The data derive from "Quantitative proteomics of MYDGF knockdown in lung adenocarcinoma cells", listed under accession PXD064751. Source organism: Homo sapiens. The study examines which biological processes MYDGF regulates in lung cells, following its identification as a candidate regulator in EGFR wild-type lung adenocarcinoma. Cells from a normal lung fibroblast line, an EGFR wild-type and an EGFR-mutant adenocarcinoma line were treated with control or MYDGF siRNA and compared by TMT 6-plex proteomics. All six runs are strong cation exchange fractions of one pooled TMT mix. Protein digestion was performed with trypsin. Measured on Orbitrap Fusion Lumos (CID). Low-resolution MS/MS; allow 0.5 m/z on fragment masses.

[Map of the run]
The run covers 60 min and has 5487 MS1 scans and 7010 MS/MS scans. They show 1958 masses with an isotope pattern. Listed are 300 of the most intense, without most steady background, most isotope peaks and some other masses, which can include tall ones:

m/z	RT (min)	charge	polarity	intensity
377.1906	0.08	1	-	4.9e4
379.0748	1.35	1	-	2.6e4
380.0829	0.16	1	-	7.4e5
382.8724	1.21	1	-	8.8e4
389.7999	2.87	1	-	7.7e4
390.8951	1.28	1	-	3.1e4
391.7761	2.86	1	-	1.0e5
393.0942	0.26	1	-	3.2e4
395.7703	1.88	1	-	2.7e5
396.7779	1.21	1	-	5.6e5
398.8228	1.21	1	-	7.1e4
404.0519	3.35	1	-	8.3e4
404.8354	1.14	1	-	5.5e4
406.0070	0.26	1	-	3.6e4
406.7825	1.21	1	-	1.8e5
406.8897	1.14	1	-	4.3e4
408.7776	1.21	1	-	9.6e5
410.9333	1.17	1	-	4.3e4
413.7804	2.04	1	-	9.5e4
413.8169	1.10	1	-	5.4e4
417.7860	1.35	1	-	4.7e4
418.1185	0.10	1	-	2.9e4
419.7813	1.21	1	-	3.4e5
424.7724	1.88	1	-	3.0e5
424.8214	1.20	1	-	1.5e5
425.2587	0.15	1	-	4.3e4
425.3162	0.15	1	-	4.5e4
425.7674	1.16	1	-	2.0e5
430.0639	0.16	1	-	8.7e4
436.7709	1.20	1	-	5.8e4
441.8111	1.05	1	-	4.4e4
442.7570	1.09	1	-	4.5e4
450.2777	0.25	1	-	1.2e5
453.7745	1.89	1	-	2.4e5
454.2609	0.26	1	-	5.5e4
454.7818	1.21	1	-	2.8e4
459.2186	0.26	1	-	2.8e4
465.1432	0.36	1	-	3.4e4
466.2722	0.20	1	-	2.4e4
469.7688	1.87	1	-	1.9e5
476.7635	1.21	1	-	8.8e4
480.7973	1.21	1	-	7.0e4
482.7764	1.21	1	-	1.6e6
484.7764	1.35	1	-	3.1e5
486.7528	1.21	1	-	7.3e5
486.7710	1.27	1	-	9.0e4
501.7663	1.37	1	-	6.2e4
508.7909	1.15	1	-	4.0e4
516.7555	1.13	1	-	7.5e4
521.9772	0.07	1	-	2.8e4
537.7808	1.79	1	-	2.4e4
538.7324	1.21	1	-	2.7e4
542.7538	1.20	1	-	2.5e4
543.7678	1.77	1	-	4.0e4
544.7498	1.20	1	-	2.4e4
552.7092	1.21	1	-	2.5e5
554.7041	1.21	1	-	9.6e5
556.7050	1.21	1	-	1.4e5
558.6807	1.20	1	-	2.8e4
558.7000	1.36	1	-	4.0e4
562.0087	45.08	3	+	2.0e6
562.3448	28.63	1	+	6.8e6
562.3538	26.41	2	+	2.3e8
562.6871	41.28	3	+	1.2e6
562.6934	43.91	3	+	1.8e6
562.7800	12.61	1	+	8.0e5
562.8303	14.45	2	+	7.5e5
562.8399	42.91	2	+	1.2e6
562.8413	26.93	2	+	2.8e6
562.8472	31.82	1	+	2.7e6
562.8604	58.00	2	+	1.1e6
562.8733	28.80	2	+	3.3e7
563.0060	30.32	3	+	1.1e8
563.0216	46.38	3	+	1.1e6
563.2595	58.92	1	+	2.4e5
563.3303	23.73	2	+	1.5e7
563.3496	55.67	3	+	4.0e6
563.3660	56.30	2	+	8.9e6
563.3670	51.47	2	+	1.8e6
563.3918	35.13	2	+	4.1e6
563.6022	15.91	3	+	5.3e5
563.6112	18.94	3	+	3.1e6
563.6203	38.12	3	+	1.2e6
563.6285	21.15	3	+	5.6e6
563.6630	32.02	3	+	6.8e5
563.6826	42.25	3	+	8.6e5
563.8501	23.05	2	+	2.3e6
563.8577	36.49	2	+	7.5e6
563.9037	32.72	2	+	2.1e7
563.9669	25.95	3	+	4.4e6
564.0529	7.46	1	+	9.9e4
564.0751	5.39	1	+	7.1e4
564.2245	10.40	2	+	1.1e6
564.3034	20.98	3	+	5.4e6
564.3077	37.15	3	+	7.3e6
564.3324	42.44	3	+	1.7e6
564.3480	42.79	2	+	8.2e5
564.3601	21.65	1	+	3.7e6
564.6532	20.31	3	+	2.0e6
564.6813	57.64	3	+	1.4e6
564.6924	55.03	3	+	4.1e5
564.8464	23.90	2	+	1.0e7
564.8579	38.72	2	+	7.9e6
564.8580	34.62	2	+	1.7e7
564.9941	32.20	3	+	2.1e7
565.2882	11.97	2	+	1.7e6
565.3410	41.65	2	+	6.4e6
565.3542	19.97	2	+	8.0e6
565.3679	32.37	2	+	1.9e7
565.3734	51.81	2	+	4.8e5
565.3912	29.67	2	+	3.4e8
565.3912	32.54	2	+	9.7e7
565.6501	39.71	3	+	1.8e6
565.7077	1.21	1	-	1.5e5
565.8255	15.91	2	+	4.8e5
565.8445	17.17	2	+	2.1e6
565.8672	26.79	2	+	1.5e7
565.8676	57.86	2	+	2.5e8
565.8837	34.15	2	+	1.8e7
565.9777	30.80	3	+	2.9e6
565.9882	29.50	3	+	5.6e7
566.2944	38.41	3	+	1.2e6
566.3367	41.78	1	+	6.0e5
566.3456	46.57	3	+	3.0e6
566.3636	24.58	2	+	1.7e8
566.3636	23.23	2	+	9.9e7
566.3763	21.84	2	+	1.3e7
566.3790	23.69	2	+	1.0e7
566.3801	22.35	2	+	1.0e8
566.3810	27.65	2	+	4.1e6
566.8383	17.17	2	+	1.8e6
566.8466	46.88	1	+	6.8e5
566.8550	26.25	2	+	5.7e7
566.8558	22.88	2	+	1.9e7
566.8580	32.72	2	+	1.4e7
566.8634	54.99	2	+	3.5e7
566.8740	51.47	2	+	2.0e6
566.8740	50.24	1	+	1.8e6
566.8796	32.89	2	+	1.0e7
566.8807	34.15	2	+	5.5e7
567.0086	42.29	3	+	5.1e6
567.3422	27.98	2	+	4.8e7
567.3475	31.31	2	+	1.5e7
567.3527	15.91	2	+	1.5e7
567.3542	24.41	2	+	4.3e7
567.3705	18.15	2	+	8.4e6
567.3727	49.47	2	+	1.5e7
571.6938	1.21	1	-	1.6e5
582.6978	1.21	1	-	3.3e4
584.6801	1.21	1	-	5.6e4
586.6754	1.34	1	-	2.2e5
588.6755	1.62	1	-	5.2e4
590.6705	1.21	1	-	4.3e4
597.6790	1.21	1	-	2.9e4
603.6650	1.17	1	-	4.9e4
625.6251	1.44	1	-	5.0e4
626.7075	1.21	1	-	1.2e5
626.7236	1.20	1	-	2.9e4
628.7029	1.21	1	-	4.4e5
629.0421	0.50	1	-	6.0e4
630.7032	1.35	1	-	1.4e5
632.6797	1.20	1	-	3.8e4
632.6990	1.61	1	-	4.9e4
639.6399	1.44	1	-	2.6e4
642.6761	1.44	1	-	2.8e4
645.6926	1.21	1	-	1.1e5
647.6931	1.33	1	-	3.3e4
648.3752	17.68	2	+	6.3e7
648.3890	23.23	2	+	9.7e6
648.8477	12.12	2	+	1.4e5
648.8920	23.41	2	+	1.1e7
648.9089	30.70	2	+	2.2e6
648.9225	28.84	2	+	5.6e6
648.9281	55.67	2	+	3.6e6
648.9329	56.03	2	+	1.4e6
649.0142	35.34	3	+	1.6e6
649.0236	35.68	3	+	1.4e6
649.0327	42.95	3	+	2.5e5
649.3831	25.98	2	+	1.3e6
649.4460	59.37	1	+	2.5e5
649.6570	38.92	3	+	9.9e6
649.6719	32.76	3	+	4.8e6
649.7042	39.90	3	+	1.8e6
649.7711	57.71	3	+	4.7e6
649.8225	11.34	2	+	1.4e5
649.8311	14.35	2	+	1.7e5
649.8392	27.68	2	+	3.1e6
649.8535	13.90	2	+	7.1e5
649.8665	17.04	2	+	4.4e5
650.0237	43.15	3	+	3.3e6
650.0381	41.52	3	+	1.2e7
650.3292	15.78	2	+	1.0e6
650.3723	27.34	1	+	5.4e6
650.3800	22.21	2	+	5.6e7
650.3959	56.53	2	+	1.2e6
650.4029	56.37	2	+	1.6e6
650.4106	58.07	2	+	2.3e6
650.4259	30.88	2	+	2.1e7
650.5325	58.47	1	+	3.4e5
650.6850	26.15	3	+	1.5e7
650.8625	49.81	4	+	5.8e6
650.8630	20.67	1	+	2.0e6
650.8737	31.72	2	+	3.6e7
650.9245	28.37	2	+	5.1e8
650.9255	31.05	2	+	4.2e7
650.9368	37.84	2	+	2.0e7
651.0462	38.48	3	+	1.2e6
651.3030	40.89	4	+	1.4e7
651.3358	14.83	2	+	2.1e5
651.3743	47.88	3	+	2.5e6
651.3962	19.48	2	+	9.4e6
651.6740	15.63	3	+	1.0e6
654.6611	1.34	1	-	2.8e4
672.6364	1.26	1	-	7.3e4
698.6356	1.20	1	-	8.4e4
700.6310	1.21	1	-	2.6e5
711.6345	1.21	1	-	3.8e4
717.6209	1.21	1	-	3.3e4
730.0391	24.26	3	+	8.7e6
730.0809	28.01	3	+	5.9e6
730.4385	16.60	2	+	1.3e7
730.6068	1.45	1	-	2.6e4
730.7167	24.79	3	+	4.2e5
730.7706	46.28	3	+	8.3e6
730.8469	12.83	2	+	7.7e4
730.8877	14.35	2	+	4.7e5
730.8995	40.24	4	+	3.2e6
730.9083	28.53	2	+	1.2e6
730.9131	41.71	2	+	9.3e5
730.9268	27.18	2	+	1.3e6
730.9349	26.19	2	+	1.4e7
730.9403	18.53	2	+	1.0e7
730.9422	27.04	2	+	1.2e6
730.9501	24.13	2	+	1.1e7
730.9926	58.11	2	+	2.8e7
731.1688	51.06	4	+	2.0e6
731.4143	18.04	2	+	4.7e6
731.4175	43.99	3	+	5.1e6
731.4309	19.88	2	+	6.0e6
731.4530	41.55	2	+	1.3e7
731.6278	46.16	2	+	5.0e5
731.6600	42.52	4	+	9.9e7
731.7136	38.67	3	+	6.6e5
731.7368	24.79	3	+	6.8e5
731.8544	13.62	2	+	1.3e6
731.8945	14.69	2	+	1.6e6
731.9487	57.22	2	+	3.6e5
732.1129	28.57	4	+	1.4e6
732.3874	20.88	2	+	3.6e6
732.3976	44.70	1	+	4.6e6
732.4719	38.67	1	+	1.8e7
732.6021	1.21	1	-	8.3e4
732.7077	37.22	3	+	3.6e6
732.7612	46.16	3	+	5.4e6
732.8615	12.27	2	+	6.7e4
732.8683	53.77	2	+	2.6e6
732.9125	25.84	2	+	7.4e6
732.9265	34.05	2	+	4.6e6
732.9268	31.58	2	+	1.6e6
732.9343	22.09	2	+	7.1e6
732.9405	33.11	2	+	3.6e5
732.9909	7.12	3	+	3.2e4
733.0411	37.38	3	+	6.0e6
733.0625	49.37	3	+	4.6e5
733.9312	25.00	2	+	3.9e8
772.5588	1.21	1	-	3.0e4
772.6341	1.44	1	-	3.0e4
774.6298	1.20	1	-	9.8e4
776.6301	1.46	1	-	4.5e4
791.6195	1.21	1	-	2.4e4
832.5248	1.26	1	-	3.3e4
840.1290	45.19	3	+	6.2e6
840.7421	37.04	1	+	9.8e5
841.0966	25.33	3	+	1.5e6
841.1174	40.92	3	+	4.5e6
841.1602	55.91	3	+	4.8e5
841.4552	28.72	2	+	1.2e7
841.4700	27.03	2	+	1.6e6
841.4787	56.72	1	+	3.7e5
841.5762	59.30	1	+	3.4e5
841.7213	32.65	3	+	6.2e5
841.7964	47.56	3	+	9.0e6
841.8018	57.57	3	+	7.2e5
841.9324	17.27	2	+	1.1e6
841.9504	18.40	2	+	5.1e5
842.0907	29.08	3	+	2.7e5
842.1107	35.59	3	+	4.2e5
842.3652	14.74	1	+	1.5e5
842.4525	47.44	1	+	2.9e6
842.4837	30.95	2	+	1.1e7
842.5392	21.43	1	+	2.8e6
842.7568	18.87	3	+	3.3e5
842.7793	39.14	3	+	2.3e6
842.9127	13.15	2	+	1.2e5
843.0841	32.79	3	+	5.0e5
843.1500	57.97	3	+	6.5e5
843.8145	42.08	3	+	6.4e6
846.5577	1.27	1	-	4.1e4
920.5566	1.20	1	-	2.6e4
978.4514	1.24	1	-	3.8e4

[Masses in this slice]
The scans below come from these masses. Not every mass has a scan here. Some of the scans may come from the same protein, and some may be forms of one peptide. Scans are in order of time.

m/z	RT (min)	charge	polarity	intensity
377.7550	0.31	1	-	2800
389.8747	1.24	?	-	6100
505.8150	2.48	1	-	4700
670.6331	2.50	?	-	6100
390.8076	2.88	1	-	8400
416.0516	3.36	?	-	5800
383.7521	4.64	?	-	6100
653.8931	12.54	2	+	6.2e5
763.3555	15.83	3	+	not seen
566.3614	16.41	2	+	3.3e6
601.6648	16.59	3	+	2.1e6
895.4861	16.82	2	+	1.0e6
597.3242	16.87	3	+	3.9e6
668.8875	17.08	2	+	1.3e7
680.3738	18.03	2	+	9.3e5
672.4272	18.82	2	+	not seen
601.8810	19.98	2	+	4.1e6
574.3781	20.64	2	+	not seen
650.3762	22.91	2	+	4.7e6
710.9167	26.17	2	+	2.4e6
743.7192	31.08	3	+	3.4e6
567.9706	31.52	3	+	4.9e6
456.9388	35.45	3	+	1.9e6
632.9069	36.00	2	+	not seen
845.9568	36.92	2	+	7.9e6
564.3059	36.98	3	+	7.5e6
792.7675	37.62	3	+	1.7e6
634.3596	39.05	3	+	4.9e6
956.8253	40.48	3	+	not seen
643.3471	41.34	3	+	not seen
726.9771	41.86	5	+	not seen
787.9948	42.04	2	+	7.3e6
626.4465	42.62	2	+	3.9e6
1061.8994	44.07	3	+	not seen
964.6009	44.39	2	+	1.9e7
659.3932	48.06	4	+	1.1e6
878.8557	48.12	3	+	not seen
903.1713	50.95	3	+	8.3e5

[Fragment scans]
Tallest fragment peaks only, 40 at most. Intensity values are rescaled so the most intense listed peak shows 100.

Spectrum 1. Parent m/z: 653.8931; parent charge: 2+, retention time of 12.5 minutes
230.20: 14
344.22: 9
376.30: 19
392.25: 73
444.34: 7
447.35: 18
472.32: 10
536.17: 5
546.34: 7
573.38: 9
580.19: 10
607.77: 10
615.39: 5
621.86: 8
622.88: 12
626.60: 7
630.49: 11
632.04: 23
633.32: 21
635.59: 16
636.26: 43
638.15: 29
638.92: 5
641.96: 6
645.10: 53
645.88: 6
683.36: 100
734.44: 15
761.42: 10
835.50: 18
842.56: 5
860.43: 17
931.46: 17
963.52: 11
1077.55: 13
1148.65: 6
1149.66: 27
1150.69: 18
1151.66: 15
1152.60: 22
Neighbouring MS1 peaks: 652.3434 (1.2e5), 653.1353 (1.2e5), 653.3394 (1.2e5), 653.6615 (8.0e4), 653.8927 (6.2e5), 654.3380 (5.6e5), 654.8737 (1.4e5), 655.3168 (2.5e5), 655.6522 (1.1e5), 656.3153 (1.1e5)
Best hit: (+229.16)-NQTTSVAK(+229.16) 0.99
From: Nucleoporin p54 (NUP54, Q7Z3B4)
Peak labels: 344.22: b1, 376.30: y1, 444.34: a2, 447.35: y2, 472.32: b2, 546.34: y3, 573.38: b3, 615.39: y4-H2O, 633.32: y4, 645.10: precursor-H2O++, 734.44: y5, 761.42: b5, 835.50: y6, 842.56: b6-H2O, 860.43: b6, 931.46: b7, 963.52: y7

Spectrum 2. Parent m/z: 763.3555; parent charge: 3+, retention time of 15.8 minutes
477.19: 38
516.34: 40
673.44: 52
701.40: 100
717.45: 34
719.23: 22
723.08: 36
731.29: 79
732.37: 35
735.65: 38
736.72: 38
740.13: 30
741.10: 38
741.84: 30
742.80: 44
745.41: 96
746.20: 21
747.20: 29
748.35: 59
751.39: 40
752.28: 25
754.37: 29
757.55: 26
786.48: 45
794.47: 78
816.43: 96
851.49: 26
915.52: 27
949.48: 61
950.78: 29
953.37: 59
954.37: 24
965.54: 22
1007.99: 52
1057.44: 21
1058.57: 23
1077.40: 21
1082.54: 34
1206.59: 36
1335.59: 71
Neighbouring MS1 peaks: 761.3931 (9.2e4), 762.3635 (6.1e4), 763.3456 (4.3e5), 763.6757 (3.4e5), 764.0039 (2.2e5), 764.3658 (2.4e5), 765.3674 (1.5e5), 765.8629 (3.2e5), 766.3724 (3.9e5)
Best hit: (+229.16)-EAENLM(+31.99)QEEHDNQANVR 0.90
From: Antiviral innate immune response effector IFIT1 (IFIT1, P09914)
Peak labels: 477.19: y8++, 673.44: b4, 701.40: y6, 757.55: precursor-H2O+++, 786.48: b5, 794.47: b11++, 816.43: y7, 851.49: b12++, 915.52: b13++, 949.48: b6, 950.78: b14++, 953.37: y8, 954.37: y8 13C, 965.54: y16++, 1007.99: b15++, 1057.44: b16++, 1077.40: b7, 1082.54: y9, 1206.59: b8, 1335.59: b9

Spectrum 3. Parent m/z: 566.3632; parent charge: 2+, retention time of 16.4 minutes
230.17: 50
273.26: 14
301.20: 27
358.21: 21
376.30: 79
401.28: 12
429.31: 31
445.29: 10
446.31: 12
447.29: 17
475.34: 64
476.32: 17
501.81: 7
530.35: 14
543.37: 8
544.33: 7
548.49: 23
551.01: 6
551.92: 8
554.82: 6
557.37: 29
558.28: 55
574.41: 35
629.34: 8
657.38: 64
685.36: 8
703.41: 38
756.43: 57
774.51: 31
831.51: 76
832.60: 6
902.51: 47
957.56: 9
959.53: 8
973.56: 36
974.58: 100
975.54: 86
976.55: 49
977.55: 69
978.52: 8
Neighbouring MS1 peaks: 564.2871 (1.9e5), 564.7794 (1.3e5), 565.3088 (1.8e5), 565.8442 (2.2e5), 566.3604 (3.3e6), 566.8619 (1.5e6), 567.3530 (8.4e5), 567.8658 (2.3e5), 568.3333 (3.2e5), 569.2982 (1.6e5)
Best hit: (+229.16)-AGAEVVK(+229.16) 0.99
From: Tyrosine--tRNA ligase, cytoplasmic (YARS1, P54577)
Peak labels: 273.26: a1, 301.20: b1, 358.21: b2, 376.30: y1, 401.28: a3, 429.31: b3, 475.34: y2, 476.32: y2 13C, 530.35: a4, 558.28: b4, 574.41: y3, 629.34: a5, 657.38: b5, 685.36: y4-H2O, 703.41: y4, 756.43: b6, 774.51: y5, 831.51: y6, 832.60: y6 13C

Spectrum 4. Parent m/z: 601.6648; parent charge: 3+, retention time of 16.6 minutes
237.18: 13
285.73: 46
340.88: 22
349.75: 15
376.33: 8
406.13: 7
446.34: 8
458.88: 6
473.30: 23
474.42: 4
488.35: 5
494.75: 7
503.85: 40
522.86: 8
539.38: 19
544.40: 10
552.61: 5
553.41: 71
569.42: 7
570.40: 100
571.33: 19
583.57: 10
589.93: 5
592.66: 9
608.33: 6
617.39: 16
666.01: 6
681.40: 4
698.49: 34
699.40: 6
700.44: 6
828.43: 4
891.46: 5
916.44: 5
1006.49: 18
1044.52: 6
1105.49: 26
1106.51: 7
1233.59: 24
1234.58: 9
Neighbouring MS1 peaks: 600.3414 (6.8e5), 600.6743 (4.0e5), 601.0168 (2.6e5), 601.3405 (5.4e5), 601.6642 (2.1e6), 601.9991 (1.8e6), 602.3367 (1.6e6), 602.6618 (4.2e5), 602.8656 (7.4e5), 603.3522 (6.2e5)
Best hit: (+42.01)-M(+15.99)DTQK(+229.16)DVQPPK(+229.16) 0.99
From: DNA-directed RNA polymerases I, II, and III subunit RPABC4 (POLR2K, P53803)
Peak labels: 237.18: y2++, 285.73: y3++, 349.75: y4++, 376.33: y1, 406.13: b3, 446.34: b5++, 473.30: y2, 474.42: y2 13C, 503.85: b6++, 544.40: b7-H2O++, 553.41: b7++, 570.40: y3, 571.33: y3 13C, 608.33: b8-H2O++, 617.39: b8++, 666.01: b9++, 681.40: y4-NH3, 698.49: y4, 891.46: b5, 1006.49: b6, 1105.49: b7, 1106.51: b7 13C, 1233.59: b8, 1234.58: b8 13C

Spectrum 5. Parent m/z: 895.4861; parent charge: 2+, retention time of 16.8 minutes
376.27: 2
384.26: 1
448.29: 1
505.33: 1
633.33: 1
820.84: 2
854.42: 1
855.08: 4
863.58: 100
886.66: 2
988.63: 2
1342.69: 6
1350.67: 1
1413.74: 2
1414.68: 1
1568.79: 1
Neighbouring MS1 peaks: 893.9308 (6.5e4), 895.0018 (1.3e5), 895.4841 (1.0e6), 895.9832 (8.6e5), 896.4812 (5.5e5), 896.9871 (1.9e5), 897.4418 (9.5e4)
Best hit: (+229.16)-M(+15.99)APQENQLQEK(+229.16) 0.90
From: DNA repair protein XRCC4 (XRCC4, Q13426)
Peak labels: 376.27: y1, 448.29: b2, 505.33: y2, 633.33: y3, 1342.69: y9, 1413.74: y10, 1414.68: b10

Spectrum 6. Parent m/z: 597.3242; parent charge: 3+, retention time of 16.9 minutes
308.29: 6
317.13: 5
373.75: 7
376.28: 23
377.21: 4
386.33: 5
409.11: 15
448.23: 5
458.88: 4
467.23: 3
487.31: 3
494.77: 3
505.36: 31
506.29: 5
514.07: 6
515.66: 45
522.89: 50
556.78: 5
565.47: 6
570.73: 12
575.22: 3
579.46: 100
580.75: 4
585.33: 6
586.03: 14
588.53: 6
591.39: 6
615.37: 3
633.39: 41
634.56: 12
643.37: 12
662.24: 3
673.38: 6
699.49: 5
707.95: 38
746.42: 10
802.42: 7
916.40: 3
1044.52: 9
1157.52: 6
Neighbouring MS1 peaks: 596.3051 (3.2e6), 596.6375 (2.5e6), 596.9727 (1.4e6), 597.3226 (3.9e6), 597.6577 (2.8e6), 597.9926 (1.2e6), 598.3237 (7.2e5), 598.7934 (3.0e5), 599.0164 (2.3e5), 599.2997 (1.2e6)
Same neutral mass as scan 5, at another charge and at about the same time. Recurring here: that scan's b2, y1, y2 and y3.
Best hit: (+229.16)-M(+15.99)APQENQLQEK(+229.16) 0.99
From: DNA repair protein XRCC4 (XRCC4, Q13426)
Peak labels: 317.13: y3++, 373.75: y4++, 376.28: y1, 448.23: b2, 458.88: b6++, 487.31: y2-H2O, 494.77: y6++, 505.36: y2, 506.29: y2 13C, 522.89: b7++, 570.73: b8-H2O++ or b8-NH3++, 579.46: b8++, 615.37: y3-H2O, 633.39: y3, 634.56: y3 13C, 643.37: b9++, 673.38: b4, 746.42: y4, 802.42: b5, 916.40: b6, 1044.52: b7, 1157.52: b8

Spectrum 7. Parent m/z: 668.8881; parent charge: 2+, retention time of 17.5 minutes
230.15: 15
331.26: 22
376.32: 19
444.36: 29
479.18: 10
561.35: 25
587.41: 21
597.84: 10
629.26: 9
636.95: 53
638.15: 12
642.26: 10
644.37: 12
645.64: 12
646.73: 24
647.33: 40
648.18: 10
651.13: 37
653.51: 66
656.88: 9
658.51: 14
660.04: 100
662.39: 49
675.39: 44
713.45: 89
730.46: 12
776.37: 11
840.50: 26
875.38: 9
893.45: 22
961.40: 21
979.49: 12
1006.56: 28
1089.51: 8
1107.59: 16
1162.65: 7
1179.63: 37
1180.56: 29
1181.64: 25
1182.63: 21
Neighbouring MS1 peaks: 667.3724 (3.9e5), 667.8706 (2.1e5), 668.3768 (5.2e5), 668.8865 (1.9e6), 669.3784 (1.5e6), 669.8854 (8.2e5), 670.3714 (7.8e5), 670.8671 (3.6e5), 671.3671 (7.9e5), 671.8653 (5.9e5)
Best hit: (+229.16)-TLW(+31.99)NGQK(+229.16) 0.90
From: Adenylyl cyclase-associated protein 1 (CAP1, Q01518)
Peak labels: 331.26: b1, 376.32: y1, 444.36: b2, 561.35: y3, 644.37: b3-H2O, 660.04: precursor-H2O++, 662.39: b3, 675.39: y4, 776.37: b4, 893.45: y5, 961.40: b6, 1006.56: y6

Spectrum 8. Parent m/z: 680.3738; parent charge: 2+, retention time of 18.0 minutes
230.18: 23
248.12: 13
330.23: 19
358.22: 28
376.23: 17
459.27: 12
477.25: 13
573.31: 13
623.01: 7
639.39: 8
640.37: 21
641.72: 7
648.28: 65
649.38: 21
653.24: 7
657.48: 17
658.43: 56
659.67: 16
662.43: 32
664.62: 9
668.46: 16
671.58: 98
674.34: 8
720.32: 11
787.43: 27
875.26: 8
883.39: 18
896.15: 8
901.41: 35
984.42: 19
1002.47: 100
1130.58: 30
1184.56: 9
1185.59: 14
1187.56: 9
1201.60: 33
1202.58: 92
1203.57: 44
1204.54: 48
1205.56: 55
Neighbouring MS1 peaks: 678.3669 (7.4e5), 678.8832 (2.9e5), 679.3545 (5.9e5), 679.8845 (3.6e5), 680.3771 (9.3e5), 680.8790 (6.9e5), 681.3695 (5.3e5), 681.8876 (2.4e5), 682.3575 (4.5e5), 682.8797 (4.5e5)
Best hit: (+229.16)-QTNFM(+31.99)TK(+229.16) 0.90
From: Tyrosine--tRNA ligase, cytoplasmic (YARS1, P54577)
Peak labels: 330.23: a1, 358.22: b1, 376.23: y1, 459.27: b2, 477.25: y2, 573.31: b3, 640.37: y3, 671.58: precursor-H2O++, 720.32: b4, 787.43: y4, 883.39: b5, 901.41: y5, 984.42: b6, 1002.47: y6

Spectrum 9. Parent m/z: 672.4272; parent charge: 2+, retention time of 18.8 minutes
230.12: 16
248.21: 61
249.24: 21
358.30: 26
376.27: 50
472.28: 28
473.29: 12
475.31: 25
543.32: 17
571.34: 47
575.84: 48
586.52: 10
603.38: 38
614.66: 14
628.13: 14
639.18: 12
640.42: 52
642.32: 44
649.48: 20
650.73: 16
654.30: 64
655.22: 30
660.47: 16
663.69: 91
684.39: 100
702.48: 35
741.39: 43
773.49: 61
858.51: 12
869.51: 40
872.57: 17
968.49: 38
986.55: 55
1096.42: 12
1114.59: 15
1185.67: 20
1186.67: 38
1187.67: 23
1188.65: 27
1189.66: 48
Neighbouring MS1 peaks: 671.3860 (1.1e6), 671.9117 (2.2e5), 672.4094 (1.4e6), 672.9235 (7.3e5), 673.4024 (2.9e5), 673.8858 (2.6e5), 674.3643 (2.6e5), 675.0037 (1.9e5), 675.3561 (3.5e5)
Best hit: (+229.16)-QNVAVQVK(+229.16) 0.99
From: Nonsense-mediated mRNA decay factor SMG7 (SMG7, Q92540)
Peak labels: 358.30: b1 or y1-H2O, 376.27: y1, 472.28: b2, 473.29: b2 13C, 475.31: y2, 543.32: a3, 571.34: b3, 603.38: y3, 642.32: b4, 663.69: precursor-H2O++, 702.48: y4, 741.39: b5, 773.49: y5, 869.51: b6, 872.57: y6, 968.49: b7, 986.55: y7

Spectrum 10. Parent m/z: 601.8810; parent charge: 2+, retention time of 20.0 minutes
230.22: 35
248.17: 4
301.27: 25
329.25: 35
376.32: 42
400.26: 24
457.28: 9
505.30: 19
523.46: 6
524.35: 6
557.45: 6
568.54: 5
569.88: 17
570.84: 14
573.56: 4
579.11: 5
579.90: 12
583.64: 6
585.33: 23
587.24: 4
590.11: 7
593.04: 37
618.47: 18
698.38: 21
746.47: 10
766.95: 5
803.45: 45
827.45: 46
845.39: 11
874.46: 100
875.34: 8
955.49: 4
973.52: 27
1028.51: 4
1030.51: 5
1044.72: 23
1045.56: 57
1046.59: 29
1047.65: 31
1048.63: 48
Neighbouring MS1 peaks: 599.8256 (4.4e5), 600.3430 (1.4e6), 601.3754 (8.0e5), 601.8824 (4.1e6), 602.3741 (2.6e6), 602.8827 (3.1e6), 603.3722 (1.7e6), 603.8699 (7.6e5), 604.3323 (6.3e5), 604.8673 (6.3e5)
Best hit: (+229.16)-VAGQLEK(+229.16) 0.95
From: Probable RNA-binding protein 19 (RBM19, Q9Y4C8)
Peak labels: 301.27: a1, 329.25: b1, 376.32: y1, 400.26: b2, 457.28: b3, 505.30: y2, 585.33: b4, 593.04: precursor-H2O++, 618.47: y3, 698.38: b5, 746.47: y4, 803.45: y5, 827.45: b6, 874.46: y6, 875.34: y6 13C

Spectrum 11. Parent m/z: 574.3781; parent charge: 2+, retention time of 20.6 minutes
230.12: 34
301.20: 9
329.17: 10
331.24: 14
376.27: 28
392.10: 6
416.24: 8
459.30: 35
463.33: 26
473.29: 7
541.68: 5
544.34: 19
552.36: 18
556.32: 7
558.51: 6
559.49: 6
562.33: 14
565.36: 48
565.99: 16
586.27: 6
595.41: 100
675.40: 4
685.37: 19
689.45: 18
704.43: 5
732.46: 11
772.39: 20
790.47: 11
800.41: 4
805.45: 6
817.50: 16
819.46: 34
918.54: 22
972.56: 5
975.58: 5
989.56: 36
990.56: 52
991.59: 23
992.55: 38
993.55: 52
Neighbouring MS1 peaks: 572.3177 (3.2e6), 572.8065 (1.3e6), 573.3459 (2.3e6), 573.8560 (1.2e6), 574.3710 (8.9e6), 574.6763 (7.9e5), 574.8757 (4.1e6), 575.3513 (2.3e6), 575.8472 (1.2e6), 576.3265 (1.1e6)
Best hit: (+229.16)-VSGIVSK(+229.16) 0.99
From: Isoform 5 of Zinc finger FYVE domain-containing protein 26 (ZFYVE26, Q68DK2-5)
Peak labels: 301.20: a1, 329.17: b1, 376.27: y1, 416.24: b2, 463.33: y2, 473.29: b3, 544.34: y3-H2O, 562.33: y3, 565.36: precursor-H2O++, 586.27: b4, 675.40: y4, 685.37: b5, 732.46: y5, 772.39: b6, 819.46: y6

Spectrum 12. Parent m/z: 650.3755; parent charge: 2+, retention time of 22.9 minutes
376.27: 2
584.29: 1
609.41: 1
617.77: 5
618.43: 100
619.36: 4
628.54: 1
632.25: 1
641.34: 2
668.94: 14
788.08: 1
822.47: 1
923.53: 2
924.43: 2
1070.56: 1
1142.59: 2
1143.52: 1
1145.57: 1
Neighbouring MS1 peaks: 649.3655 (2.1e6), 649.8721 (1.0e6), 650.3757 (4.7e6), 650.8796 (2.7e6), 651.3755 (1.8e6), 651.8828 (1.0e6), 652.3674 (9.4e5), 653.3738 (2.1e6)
Best hit: (+229.16)-M(+15.99)TAVFEK(+229.16) 0.90
From: Protein phosphatase 1 regulatory subunit 21 (PPP1R21, Q6ZMI0)
Peak labels: 376.27: y1, 924.43: b6

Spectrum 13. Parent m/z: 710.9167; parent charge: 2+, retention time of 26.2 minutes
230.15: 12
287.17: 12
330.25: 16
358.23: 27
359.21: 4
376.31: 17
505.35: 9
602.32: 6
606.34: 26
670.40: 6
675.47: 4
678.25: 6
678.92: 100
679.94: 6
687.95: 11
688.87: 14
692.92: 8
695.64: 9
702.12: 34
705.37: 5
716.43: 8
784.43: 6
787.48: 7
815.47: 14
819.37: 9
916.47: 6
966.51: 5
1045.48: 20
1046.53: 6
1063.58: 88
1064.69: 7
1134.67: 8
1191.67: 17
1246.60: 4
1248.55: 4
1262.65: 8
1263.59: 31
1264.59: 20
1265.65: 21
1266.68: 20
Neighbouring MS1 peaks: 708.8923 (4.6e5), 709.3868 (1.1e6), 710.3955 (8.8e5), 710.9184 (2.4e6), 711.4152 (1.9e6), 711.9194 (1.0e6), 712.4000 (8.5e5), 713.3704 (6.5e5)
Best hit: (+229.16)-GAPFNVTEK(+229.16) 0.99
From: Probable RNA-binding protein 19 (RBM19, Q9Y4C8)
Peak labels: 287.17: b1, 330.25: a2, 358.23: b2, 376.31: y1, 505.35: y2, 602.32: b4, 606.34: y3, 702.12: precursor-H2O++, 705.37: y4, 716.43: b5, 787.48: a6, 815.47: b6, 819.37: y5, 916.47: b7, 966.51: y6, 1045.48: b8, 1063.58: y7, 1064.69: y7 13C, 1134.67: y8

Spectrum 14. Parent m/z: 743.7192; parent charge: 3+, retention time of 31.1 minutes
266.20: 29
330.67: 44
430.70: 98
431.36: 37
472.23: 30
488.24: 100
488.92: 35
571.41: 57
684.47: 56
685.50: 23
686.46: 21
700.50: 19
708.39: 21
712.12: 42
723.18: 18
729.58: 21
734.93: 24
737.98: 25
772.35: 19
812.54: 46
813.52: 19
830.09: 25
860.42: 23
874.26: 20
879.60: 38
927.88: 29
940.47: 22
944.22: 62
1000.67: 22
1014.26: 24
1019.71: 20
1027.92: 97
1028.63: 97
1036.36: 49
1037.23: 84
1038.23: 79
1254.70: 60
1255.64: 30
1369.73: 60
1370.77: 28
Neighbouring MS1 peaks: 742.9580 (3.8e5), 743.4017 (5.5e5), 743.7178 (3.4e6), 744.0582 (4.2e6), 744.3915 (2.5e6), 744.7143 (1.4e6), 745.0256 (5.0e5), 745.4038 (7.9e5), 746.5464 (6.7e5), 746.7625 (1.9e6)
Best hit: (+229.16)-IQ(+0.98)VLQQQADDAEERAER 0.98
From: Isoform 2 of Tropomyosin alpha-3 chain (TPM3, P06753-2) (or a close relative)
Peak labels: 266.20: y4++, 330.67: y5++, 430.70: y11+++ or y7++, 472.23: b2, 488.24: y8++, 571.41: b3, 684.47: b4, 700.50: y12-H2O++, 712.12: b11-H2O++, 737.98: precursor-H2O+++, 772.35: y6-NH3, 812.54: b5, 813.52: b5 13C, 830.09: y14++, 860.42: y7, 879.60: y15++, 927.88: b14++, 940.47: b6, 944.22: y16++, 1027.92: b16++, 1254.70: b9, 1255.64: b9 13C, 1369.73: b10, 1370.77: b10 13C

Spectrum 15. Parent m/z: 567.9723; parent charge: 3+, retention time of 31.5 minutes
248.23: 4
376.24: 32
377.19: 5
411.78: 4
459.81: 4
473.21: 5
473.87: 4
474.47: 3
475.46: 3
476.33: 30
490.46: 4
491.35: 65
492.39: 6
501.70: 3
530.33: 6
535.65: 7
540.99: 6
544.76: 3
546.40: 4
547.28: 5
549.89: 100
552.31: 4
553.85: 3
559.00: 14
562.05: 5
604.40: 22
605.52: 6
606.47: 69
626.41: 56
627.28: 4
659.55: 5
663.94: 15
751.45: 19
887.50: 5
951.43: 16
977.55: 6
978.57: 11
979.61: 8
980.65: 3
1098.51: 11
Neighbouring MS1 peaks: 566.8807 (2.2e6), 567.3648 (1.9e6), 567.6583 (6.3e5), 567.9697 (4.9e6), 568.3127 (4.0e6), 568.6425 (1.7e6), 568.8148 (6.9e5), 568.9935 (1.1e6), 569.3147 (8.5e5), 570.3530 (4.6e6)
Best hit: (+229.16)-M(+15.99)GIGM(+15.99)AEFLDK(+229.16) 0.99
From: Squalene synthase (FDFT1, P37268)
Peak labels: 376.24: y1, 411.78: b6++, 473.21: y2-H2O, 476.33: b7++ or y6++, 491.35: y2, 492.39: y2 13C, 547.28: b3, 549.89: y7++ or b8++, 604.40: y3, 605.52: y3 13C, 606.47: b9++, 751.45: y4, 951.43: b7 or y6, 1098.51: b8 or y7

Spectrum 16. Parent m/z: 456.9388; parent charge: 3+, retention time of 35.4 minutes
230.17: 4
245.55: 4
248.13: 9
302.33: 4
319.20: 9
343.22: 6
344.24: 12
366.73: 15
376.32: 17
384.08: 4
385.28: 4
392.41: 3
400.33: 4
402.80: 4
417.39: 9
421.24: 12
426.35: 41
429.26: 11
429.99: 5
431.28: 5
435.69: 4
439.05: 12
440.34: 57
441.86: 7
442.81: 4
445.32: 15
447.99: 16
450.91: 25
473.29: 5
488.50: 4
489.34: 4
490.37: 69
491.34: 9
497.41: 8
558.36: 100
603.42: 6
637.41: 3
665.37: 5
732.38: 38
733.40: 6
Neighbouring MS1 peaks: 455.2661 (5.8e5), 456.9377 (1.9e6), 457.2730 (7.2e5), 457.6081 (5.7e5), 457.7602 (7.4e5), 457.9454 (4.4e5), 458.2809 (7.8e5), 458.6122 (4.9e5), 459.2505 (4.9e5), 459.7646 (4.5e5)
Best hit: (+229.16)-ILM(+15.99)EFNK(+229.16) 0.80 / other 0.20
From: Structural maintenance of chromosomes protein 3 (SMC3, Q9UQE7), if the peptide is right
Peak labels: 319.20: y3++, 343.22: b1, 366.73: b4++, 376.32: y1, 431.28: b5-H2O++, 440.34: b5++, 473.29: y2-NH3, 490.37: y2, 491.34: y2 13C, 497.41: b6++, 603.42: b3, 637.41: y3, 732.38: b4, 733.40: b4 13C

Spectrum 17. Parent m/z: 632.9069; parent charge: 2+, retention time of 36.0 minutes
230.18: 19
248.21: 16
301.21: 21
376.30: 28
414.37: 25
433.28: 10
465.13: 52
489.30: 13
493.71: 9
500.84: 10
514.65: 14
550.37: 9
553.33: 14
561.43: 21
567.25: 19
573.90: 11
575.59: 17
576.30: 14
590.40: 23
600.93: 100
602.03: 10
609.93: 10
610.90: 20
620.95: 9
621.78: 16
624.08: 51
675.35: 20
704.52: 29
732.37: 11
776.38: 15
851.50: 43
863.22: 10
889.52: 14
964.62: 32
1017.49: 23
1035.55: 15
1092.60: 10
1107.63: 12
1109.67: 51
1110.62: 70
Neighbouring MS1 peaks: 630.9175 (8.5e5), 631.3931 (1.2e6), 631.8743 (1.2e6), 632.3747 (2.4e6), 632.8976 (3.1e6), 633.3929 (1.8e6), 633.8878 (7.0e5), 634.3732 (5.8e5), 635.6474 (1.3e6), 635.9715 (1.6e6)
Best hit: (+229.16)-ALFNTLK(+229.16) 0.99
From: Armadillo repeat-containing X-linked protein 1 (ARMCX1, Q9P291)
Peak labels: 301.21: b1, 376.30: y1, 414.37: b2, 489.30: y2, 561.43: b3, 590.40: y3, 624.08: precursor-H2O++, 675.35: b4, 704.52: y4, 776.38: b5, 851.50: y5, 889.52: b6, 964.62: y6

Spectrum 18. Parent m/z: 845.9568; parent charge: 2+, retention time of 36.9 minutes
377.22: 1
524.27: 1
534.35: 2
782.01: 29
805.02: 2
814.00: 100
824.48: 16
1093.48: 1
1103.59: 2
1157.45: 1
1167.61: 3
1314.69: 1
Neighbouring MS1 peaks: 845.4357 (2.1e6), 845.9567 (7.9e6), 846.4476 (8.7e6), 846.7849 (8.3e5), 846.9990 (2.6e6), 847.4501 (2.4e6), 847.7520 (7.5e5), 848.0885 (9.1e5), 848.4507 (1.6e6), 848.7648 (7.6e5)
Best hit: (+229.16)-M(+15.99)FPFIM(+15.99)EGTK(+229.16) 0.90
From: Cytoskeleton-associated protein 5 (CKAP5, Q14008)
Peak labels: 377.22: b1, 524.27: b2, 534.35: y3, 1157.45: b7, 1167.61: y8, 1314.69: y9

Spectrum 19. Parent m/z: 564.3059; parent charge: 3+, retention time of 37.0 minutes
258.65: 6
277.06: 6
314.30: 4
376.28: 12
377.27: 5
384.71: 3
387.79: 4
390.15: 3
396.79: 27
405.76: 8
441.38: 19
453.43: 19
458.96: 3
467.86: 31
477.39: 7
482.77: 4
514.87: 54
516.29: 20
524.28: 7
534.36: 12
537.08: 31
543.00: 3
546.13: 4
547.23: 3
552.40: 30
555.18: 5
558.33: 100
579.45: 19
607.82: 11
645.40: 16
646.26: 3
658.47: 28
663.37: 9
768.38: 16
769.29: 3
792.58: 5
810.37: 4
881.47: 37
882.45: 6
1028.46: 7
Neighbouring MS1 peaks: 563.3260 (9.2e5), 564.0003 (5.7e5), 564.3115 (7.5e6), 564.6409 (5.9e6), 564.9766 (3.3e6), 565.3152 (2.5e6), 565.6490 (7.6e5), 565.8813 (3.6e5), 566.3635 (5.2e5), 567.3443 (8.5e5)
Best hit: (+229.16)-M(+15.99)FPFIM(+15.99)EGTK(+229.16) 0.99
From: Cytoskeleton-associated protein 5 (CKAP5, Q14008)
Peak labels: 376.28: y1, 396.79: y5-H2O++, 405.76: y5++, 441.38: b5++, 453.43: y6-H2O++, 477.39: y2, 514.87: b6++, 516.29: y3-H2O, 524.28: b2, 534.36: y3, 558.33: precursor-H2O+++, 579.45: b7++, 607.82: b8++, 645.40: y4-H2O, 646.26: y4-H2O 13C, 658.47: b9++, 663.37: y4, 768.38: b4, 769.29: b4 13C, 810.37: y5, 881.47: b5, 882.45: b5 13C, 1028.46: b6

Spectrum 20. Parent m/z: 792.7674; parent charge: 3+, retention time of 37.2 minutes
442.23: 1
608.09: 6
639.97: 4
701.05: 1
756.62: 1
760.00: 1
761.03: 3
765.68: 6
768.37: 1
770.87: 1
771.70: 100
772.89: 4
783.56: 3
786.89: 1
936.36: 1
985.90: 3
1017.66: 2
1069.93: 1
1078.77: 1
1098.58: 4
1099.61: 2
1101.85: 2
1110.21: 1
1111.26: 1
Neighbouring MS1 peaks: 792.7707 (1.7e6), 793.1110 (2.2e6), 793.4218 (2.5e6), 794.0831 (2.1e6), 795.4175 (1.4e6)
Best hit: (+229.16)-IVILDEADSM(+15.99)TSAAQAALRR 0.90
From: Replication factor C subunit 4 (RFC4, P35249)
Peak labels: 608.09: y17+++, 639.97: y12++, 761.03: b12++, 783.56: b5, 1098.58: b8, 1099.61: b8 13C

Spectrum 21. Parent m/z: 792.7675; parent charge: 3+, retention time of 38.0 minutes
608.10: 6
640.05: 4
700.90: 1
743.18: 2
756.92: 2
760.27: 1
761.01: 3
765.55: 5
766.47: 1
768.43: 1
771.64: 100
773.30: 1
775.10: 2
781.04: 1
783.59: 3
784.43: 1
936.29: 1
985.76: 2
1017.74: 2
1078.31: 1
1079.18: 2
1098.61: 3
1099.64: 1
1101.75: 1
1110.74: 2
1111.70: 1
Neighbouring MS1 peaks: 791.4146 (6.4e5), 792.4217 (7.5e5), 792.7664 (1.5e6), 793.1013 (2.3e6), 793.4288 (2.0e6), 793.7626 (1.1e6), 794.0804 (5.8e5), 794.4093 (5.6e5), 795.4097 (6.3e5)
Same precursor as scan 20. The peaks in common include scan 20's b5, b8, b12++ and y17+++.
Best hit: (+229.16)-IVILDEADSM(+15.99)TSAAQAALRR 0.60 / other 0.40
From: Replication factor C subunit 4 (RFC4, P35249), if the peptide is right
Peak labels: 608.10: y17+++, 761.01: b12++, 765.55: b5-H2O, 766.47: b5-H2O 13C, 783.59: b5, 784.43: b5 13C, 1017.74: y19++, 1098.61: b8, 1099.64: b8 13C

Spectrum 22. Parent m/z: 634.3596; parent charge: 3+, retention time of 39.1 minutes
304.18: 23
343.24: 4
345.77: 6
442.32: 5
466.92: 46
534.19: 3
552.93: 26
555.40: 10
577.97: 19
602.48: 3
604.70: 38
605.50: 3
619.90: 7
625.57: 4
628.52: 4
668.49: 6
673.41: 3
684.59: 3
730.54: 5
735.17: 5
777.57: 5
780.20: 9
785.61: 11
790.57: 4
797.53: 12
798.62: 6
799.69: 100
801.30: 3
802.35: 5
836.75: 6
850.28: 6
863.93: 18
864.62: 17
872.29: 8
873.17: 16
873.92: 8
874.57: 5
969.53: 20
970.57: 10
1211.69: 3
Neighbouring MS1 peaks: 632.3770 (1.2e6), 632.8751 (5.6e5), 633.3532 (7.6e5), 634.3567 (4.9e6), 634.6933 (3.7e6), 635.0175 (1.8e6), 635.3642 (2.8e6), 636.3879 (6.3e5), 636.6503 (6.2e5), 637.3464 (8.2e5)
Best hit: (+229.16)-LVIIEGDLERTEER 0.99
From: Isoform 2 of Tropomyosin alpha-3 chain (TPM3, P06753-2) (or a close relative)
Peak labels: 304.18: y2, 343.24: b1, 345.77: y5++, 442.32: b2, 466.92: y7++, 534.19: y4, 552.93: y9++, 555.40: b3, 628.52: precursor-H2O+++, 668.49: b4, 673.41: y5-NH3, 684.59: b10++, 730.54: y12++, 735.17: b11++, 780.20: y13++, 790.57: b12-H2O++, 797.53: b5, 798.62: b5 13C, 799.69: b12++, 801.30: y6-H2O, 802.35: y6-NH3, 863.93: b13++, 969.53: b7, 970.57: b7 13C, 1211.69: b9

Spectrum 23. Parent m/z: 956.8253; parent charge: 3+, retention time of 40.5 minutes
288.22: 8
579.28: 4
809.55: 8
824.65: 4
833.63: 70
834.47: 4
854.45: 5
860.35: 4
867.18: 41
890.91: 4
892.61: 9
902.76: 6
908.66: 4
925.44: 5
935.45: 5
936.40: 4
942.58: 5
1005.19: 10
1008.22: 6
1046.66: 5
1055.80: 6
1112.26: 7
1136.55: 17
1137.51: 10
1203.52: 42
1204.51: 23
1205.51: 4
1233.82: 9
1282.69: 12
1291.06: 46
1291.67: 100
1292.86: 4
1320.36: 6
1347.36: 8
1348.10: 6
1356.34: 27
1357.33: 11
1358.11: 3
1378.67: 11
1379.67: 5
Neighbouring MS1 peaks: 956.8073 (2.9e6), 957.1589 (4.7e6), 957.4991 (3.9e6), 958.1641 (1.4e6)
Best hit: (+229.16)-GYEQFAYDGK(+229.16)DYLTLNEDLR 0.99
From: HLA class I histocompatibility antigen, alpha chain E (HLA-E, P13747)
Peak labels: 288.22: y2, 579.28: b3, 809.55: b10++, 824.65: y12-H2O++, 833.63: y12++, 854.45: b5, 860.35: y7, 867.18: b11++, 890.91: y13++, 925.44: b6, 1005.19: b13++, 1008.22: y15++, 1046.66: b14-H2O++, 1055.80: b14++, 1112.26: b15++, 1136.55: y9, 1137.51: y9 13C, 1203.52: b8, 1204.51: b8 13C, 1233.82: b17++, 1291.06: b18++, 1291.67: y19++

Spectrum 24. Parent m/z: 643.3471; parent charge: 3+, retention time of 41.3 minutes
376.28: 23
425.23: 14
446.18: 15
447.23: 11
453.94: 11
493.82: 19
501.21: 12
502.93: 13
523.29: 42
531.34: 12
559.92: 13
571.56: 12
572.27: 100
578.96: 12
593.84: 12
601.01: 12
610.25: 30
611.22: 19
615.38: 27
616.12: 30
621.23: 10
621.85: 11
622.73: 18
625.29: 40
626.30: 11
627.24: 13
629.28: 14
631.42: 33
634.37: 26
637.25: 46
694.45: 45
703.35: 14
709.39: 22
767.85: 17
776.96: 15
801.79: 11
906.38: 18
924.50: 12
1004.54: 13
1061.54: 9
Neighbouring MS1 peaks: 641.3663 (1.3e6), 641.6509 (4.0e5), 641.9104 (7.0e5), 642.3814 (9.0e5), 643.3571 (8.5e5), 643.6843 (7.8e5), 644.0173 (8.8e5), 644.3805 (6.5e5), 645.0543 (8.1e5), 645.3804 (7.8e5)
Best hit: (+229.16)-QLWM(+15.99)SLGGTWM(+15.99)K(+229.16) 0.90
From: Epidermal growth factor receptor kinase substrate 8 (EPS8, Q12929)
Peak labels: 376.28: y1, 493.82: b6-H2O++, 502.93: b6++, 523.29: y2, 531.34: b7++, 559.92: b8++, 610.25: b9++, 637.25: precursor-H2O+++, 694.45: b10-H2O++, 703.35: b10++, 709.39: y3, 767.85: b11-H2O++, 776.96: b11++ or y11-H2O++, 924.50: y6, 1004.54: b6, 1061.54: b7

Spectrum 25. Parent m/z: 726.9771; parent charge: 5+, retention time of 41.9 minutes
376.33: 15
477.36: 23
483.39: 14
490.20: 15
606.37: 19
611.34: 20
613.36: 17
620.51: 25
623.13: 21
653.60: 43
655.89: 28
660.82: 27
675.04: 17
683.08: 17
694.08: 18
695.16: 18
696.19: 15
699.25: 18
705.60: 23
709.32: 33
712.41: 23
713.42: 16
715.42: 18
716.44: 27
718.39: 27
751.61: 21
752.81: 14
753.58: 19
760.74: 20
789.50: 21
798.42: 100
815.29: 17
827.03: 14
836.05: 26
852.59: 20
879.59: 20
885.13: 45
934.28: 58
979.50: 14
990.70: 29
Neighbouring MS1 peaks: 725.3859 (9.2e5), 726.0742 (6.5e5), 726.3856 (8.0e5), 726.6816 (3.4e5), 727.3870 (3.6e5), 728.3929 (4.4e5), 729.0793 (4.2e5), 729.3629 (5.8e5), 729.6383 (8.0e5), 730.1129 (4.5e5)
Best hit: (+229.16)-VVLHDGDPNEPVSDYINANIIM(+15.99)PEFETK(+229.16) 0.90
From: Tyrosine-protein phosphatase non-receptor type 11 (PTPN11, Q06124)
Peak labels: 376.33: y1, 477.36: y2, 483.39: b7++, 606.37: y3, 620.51: y8++, 653.60: b10++, 751.61: b12++, 753.58: y4, 852.59: b14++, 934.28: b15++, 979.50: y6, 990.70: b16++

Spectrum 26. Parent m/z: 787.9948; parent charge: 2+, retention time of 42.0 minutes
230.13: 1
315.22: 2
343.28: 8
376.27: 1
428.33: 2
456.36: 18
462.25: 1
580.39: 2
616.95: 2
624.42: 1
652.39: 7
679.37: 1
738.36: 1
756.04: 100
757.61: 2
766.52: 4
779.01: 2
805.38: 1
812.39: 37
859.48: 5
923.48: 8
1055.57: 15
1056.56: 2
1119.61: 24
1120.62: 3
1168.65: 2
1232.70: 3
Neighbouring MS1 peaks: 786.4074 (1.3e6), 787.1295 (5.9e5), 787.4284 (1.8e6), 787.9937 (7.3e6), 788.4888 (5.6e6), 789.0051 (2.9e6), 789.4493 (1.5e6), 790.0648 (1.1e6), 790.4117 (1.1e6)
Best hit: (+229.16)-LIPVPM(+15.99)VGFK(+229.16) 0.99
From: Nucleoporin p54 (NUP54, Q7Z3B4)
Peak labels: 315.22: a1, 343.28: b1, 376.27: y1, 428.33: a2, 456.36: b2, 580.39: y3, 652.39: b4, 923.48: y6, 1119.61: y8, 1120.62: y8 13C, 1232.70: y9

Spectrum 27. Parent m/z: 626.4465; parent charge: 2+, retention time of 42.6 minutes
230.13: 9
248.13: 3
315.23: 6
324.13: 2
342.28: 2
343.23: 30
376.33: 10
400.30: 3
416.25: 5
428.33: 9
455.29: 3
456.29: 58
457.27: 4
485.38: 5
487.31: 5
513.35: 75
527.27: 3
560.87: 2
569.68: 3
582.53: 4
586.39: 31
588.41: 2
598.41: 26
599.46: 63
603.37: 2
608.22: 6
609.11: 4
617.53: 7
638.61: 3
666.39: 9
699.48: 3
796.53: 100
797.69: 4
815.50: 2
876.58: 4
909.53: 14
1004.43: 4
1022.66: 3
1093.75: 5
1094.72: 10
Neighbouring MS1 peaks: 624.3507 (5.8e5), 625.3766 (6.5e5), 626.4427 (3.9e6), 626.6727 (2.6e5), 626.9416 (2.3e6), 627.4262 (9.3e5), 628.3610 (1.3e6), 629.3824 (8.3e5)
Best hit: (+229.16)-LIIPPIK(+229.16) 0.35 / (+229.16)-LILPPIK(+229.16) 0.35 / other 0.30
From: Protocadherin-15 (PCDH15, Q96QU1) (or a close relative), if the peptide is right
Peak labels, assuming the first: 315.23: a1, 342.28: y4++, 343.23: b1, 376.33: y1, 428.33: a2, 455.29: y6++, 456.29: b2, 457.27: b2 13C, 586.39: y3, 617.53: precursor-H2O++, 666.39: b4 or y4-NH3, 796.53: y5, 797.69: y5 13C, 876.58: b6, 909.53: y6

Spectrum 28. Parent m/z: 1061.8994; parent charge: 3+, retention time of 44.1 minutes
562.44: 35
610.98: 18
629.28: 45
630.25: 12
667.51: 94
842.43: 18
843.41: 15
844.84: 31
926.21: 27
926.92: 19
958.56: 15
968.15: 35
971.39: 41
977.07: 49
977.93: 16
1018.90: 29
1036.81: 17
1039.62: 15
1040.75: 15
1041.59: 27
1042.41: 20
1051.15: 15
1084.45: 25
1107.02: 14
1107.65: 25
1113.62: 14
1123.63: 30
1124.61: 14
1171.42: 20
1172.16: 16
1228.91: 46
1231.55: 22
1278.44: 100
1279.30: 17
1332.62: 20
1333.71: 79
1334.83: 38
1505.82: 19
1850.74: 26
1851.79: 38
Best hit: (+229.16)-EK(+229.16)PYFPIPEEYTFIQ(+0.98)NVPLEDR 0.55 / (+229.16)-EK(+229.16)PYFPIPEEYTFIQN(+0.98)VPLEDR 0.40
From: Heterogeneous nuclear ribonucleoprotein U (HNRNPU, Q00839)
Peak labels, assuming the first: 562.44: b5++, 610.98: b6++, 629.28: y5, 630.25: y5 13C, 667.51: b7++, 842.43: y7, 844.84: b10++, 926.92: b11++, 958.56: b4-H2O, 968.15: b12-H2O++, 971.39: y8, 977.07: b12++, 1041.59: b13-H2O++, 1084.45: y9, 1107.02: b14++, 1123.63: b5, 1124.61: b5 13C, 1171.42: b15++, 1228.91: b16++, 1231.55: y10, 1278.44: b17++, 1332.62: y11, 1333.71: b7, 1334.83: b7 13C, 1850.74: y15, 1851.79: b11

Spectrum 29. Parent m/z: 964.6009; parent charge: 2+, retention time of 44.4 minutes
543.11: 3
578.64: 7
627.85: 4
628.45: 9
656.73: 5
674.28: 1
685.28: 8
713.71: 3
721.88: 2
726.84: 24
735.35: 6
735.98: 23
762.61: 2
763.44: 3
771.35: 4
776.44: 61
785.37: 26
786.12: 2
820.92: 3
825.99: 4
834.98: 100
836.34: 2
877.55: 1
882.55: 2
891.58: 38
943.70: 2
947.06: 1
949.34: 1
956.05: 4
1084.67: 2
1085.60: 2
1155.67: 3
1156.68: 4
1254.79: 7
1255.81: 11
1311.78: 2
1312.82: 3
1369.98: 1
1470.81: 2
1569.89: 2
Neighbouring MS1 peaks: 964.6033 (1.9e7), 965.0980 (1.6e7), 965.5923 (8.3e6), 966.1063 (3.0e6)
Best hit: (+229.16)-IK(+229.16)AALEAVGGTVVLE 0.99
From: Large ribosomal subunit protein bL12m (MRPL12, P52815)
Peak labels: 627.85: b8++, 726.84: b11-H2O++ or b11-NH3++, 771.35: b3, 834.98: b13++, 1084.67: b6, 1155.67: b7, 1254.79: b8, 1311.78: b9

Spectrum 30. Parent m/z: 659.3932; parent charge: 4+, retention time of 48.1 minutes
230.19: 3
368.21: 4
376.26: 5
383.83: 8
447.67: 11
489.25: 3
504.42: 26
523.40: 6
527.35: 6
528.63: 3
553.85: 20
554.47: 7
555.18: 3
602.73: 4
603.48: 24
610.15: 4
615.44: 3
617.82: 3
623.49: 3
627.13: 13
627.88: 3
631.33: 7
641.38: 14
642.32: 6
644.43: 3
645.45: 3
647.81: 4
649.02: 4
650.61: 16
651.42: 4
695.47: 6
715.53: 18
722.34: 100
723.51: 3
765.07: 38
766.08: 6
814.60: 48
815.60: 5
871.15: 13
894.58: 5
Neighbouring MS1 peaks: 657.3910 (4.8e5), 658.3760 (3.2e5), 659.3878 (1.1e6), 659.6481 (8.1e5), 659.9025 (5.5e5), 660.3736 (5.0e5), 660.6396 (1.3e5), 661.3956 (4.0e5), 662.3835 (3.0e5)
Best hit: (+229.16)-LAIPAAQLVVLPYQM(+15.99)LLHAATR 0.90
From: ATP-dependent DNA helicase DDX11 (DDX11, Q96FC9) (or a close relative)
Peak labels: 383.83: b6++, 504.42: b8++ or y13-H2O+++, 527.35: b3, 553.85: b9++, 555.18: y5, 603.48: b10++, 695.47: b5, 715.53: y12++, 765.07: y13++, 814.60: y14++, 871.15: y15++, 894.58: b7

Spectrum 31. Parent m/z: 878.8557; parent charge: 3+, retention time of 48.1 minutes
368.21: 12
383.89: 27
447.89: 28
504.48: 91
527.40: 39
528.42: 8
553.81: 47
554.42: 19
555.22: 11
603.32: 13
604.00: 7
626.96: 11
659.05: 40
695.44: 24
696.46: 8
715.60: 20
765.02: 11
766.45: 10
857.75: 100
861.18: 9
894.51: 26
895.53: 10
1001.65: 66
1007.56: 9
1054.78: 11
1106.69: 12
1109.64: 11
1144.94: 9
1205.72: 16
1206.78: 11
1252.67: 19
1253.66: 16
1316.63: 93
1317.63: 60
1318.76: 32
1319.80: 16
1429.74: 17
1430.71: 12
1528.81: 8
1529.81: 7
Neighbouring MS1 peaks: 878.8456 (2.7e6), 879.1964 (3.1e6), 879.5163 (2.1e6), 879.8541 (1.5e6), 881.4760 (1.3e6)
Same neutral mass as scan 30, in a different charge state and at about the same time. The peaks in common include scan 30's b3, b5, b6++, b7, b9++, b10++, y5 and y12++.
Best hit: (+229.16)-LAIPAAQLVVLPYQM(+15.99)LLHAATR 0.99
From: ATP-dependent DNA helicase DDX11 (DDX11, Q96FC9) (or a close relative)
Peak labels: 383.89: b6++, 447.89: b7++, 504.48: b8++ or y13-H2O+++, 527.40: b3, 528.42: b3 13C, 553.81: b9++, 555.22: y5, 603.32: b10++, 659.05: y11++, 695.44: b5, 696.46: b5 13C, 715.60: y12++, 765.02: y13++ or y21+++, 766.45: b6, 894.51: b7, 895.53: b7 13C, 1007.56: b8, 1054.78: y19++, 1106.69: b9, 1109.64: b18++, 1144.94: b19++, 1205.72: b10, 1206.78: b10 13C, 1316.63: y11, 1317.63: y11 13C, 1429.74: y12, 1430.71: y12 13C, 1528.81: y13, 1529.81: y13 13C

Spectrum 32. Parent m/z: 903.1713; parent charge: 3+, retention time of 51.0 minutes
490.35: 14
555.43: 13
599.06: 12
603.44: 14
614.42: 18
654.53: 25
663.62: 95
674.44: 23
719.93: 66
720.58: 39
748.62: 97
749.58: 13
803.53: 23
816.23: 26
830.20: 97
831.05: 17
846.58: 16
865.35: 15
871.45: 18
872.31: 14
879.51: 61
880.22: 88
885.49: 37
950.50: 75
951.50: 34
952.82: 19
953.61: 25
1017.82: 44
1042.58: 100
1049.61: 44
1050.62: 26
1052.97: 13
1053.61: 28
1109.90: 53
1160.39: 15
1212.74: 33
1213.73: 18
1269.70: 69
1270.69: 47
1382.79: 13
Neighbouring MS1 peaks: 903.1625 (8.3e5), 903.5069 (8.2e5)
Best hit: (+229.16)-LRDPEVVASELGYVFQ(+0.98)AITLTR 0.99
From: Uroporphyrinogen decarboxylase (UROD, P06132)
Peak labels: 490.35: y4, 555.43: b8++, 599.06: b9++, 603.44: y5, 614.42: b3, 663.62: b10++, 674.44: y6, 719.93: b11++, 748.62: b12++, 803.53: y7, 830.20: b13++, 879.51: b14++, 950.50: y8, 951.50: y8 13C, 1017.82: b16++, 1049.61: y9, 1050.62: y9 13C, 1052.97: b17++, 1109.90: b18++, 1160.39: b19++, 1212.74: y10, 1213.73: y10 13C, 1269.70: y11, 1270.69: y11 13C, 1382.79: y12

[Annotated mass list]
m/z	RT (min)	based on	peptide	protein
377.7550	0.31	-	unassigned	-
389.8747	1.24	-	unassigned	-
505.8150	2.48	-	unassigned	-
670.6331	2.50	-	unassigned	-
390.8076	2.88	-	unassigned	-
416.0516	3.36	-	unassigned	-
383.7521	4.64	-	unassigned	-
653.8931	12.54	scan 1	(+229.16)-NQTTSVAK(+229.16)	NUP54
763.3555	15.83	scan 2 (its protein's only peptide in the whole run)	(+229.16)-EAENLM(+31.99)QEEHDNQANVR	IFIT1 (rests on one peptide)
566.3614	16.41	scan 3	(+229.16)-AGAEVVK(+229.16)	YARS1
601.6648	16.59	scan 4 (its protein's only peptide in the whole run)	(+42.01)-M(+15.99)DTQK(+229.16)DVQPPK(+229.16)	POLR2K (rests on one peptide)
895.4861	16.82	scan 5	(+229.16)-M(+15.99)APQENQLQEK(+229.16)	XRCC4
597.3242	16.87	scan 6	(+229.16)-M(+15.99)APQENQLQEK(+229.16)	XRCC4
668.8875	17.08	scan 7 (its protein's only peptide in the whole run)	(+229.16)-TLW(+31.99)NGQK(+229.16)	CAP1 (rests on one peptide)
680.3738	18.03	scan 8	(+229.16)-QTNFM(+31.99)TK(+229.16)	YARS1
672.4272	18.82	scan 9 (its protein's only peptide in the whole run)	(+229.16)-QNVAVQVK(+229.16)	SMG7 (rests on one peptide)
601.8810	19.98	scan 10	(+229.16)-VAGQLEK(+229.16)	RBM19
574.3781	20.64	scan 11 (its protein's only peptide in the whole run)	(+229.16)-VSGIVSK(+229.16)	ZFYVE26 (rests on one peptide)
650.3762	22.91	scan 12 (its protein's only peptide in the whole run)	(+229.16)-M(+15.99)TAVFEK(+229.16)	PPP1R21 (rests on one peptide)
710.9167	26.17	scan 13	(+229.16)-GAPFNVTEK(+229.16)	RBM19
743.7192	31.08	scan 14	(+229.16)-IQ(+0.98)VLQQQADDAEERAER	TPM3 (or a close relative)
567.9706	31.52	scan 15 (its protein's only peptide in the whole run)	(+229.16)-M(+15.99)GIGM(+15.99)AEFLDK(+229.16)	FDFT1 (rests on one peptide)
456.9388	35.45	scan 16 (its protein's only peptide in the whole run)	(+229.16)-ILM(+15.99)EFNK(+229.16) (uncertain)	SMC3, if the peptide is right (rests on one peptide)
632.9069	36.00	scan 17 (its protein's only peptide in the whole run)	(+229.16)-ALFNTLK(+229.16)	ARMCX1 (rests on one peptide)
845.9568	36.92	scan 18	(+229.16)-M(+15.99)FPFIM(+15.99)EGTK(+229.16)	CKAP5
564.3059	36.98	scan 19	(+229.16)-M(+15.99)FPFIM(+15.99)EGTK(+229.16)	CKAP5
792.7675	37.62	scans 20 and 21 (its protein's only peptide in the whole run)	(+229.16)-IVILDEADSM(+15.99)TSAAQAALRR	RFC4 (rests on one peptide)
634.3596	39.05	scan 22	(+229.16)-LVIIEGDLERTEER	TPM3 (or a close relative)
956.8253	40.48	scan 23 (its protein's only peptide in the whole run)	(+229.16)-GYEQFAYDGK(+229.16)DYLTLNEDLR	HLA-E (rests on one peptide)
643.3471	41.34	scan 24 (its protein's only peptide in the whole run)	(+229.16)-QLWM(+15.99)SLGGTWM(+15.99)K(+229.16)	EPS8 (rests on one peptide)
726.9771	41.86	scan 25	(+229.16)-VVLHDGDPNEPVSDYINANIIM(+15.99)PEFETK(+229.16)	PTPN11
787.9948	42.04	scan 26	(+229.16)-LIPVPM(+15.99)VGFK(+229.16)	NUP54
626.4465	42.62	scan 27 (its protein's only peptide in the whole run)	(+229.16)-LIIPPIK(+229.16) (only a guess)	PCDH15 (or a close relative), if the peptide is right (rests on one peptide)
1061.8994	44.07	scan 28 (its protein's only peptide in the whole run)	(+229.16)-EK(+229.16)PYFPIPEEYTFIQ(+0.98)NVPLEDR (site uncertain)	HNRNPU (rests on one peptide)
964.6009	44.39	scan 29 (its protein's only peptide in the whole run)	(+229.16)-IK(+229.16)AALEAVGGTVVLE	MRPL12 (rests on one peptide)
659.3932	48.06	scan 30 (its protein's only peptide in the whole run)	(+229.16)-LAIPAAQLVVLPYQM(+15.99)LLHAATR	DDX11 (or a close relative) (rests on one peptide)
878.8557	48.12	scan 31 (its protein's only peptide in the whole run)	(+229.16)-LAIPAAQLVVLPYQM(+15.99)LLHAATR	DDX11 (or a close relative) (rests on one peptide)
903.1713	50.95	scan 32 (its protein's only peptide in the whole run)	(+229.16)-LRDPEVVASELGYVFQ(+0.98)AITLTR	UROD (rests on one peptide)

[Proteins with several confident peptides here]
- Scans 1 and 26: 2 peptides of Nucleoporin p54 (NUP54, Q7Z3B4). These scans cover residues 322-331 and 364-371 of its 507 residues.
- Scans 3 and 8: 2 peptides of Tyrosine--tRNA ligase, cytoplasmic (YARS1, P54577). These scans cover residues 148-154 and 507-513 of its 528 residues.
- Scans 10 and 13: 2 peptides of Probable RNA-binding protein 19 (RBM19, Q9Y4C8). These scans cover residues 120-126 and 300-308 of its 960 residues.
- Scans 14 and 22: 2 peptides of Isoform 2 of Tropomyosin alpha-3 chain (TPM3, P06753-2). These scans cover residues 14-30 and 133-146 of its 248 residues. Each could also come from a close relative.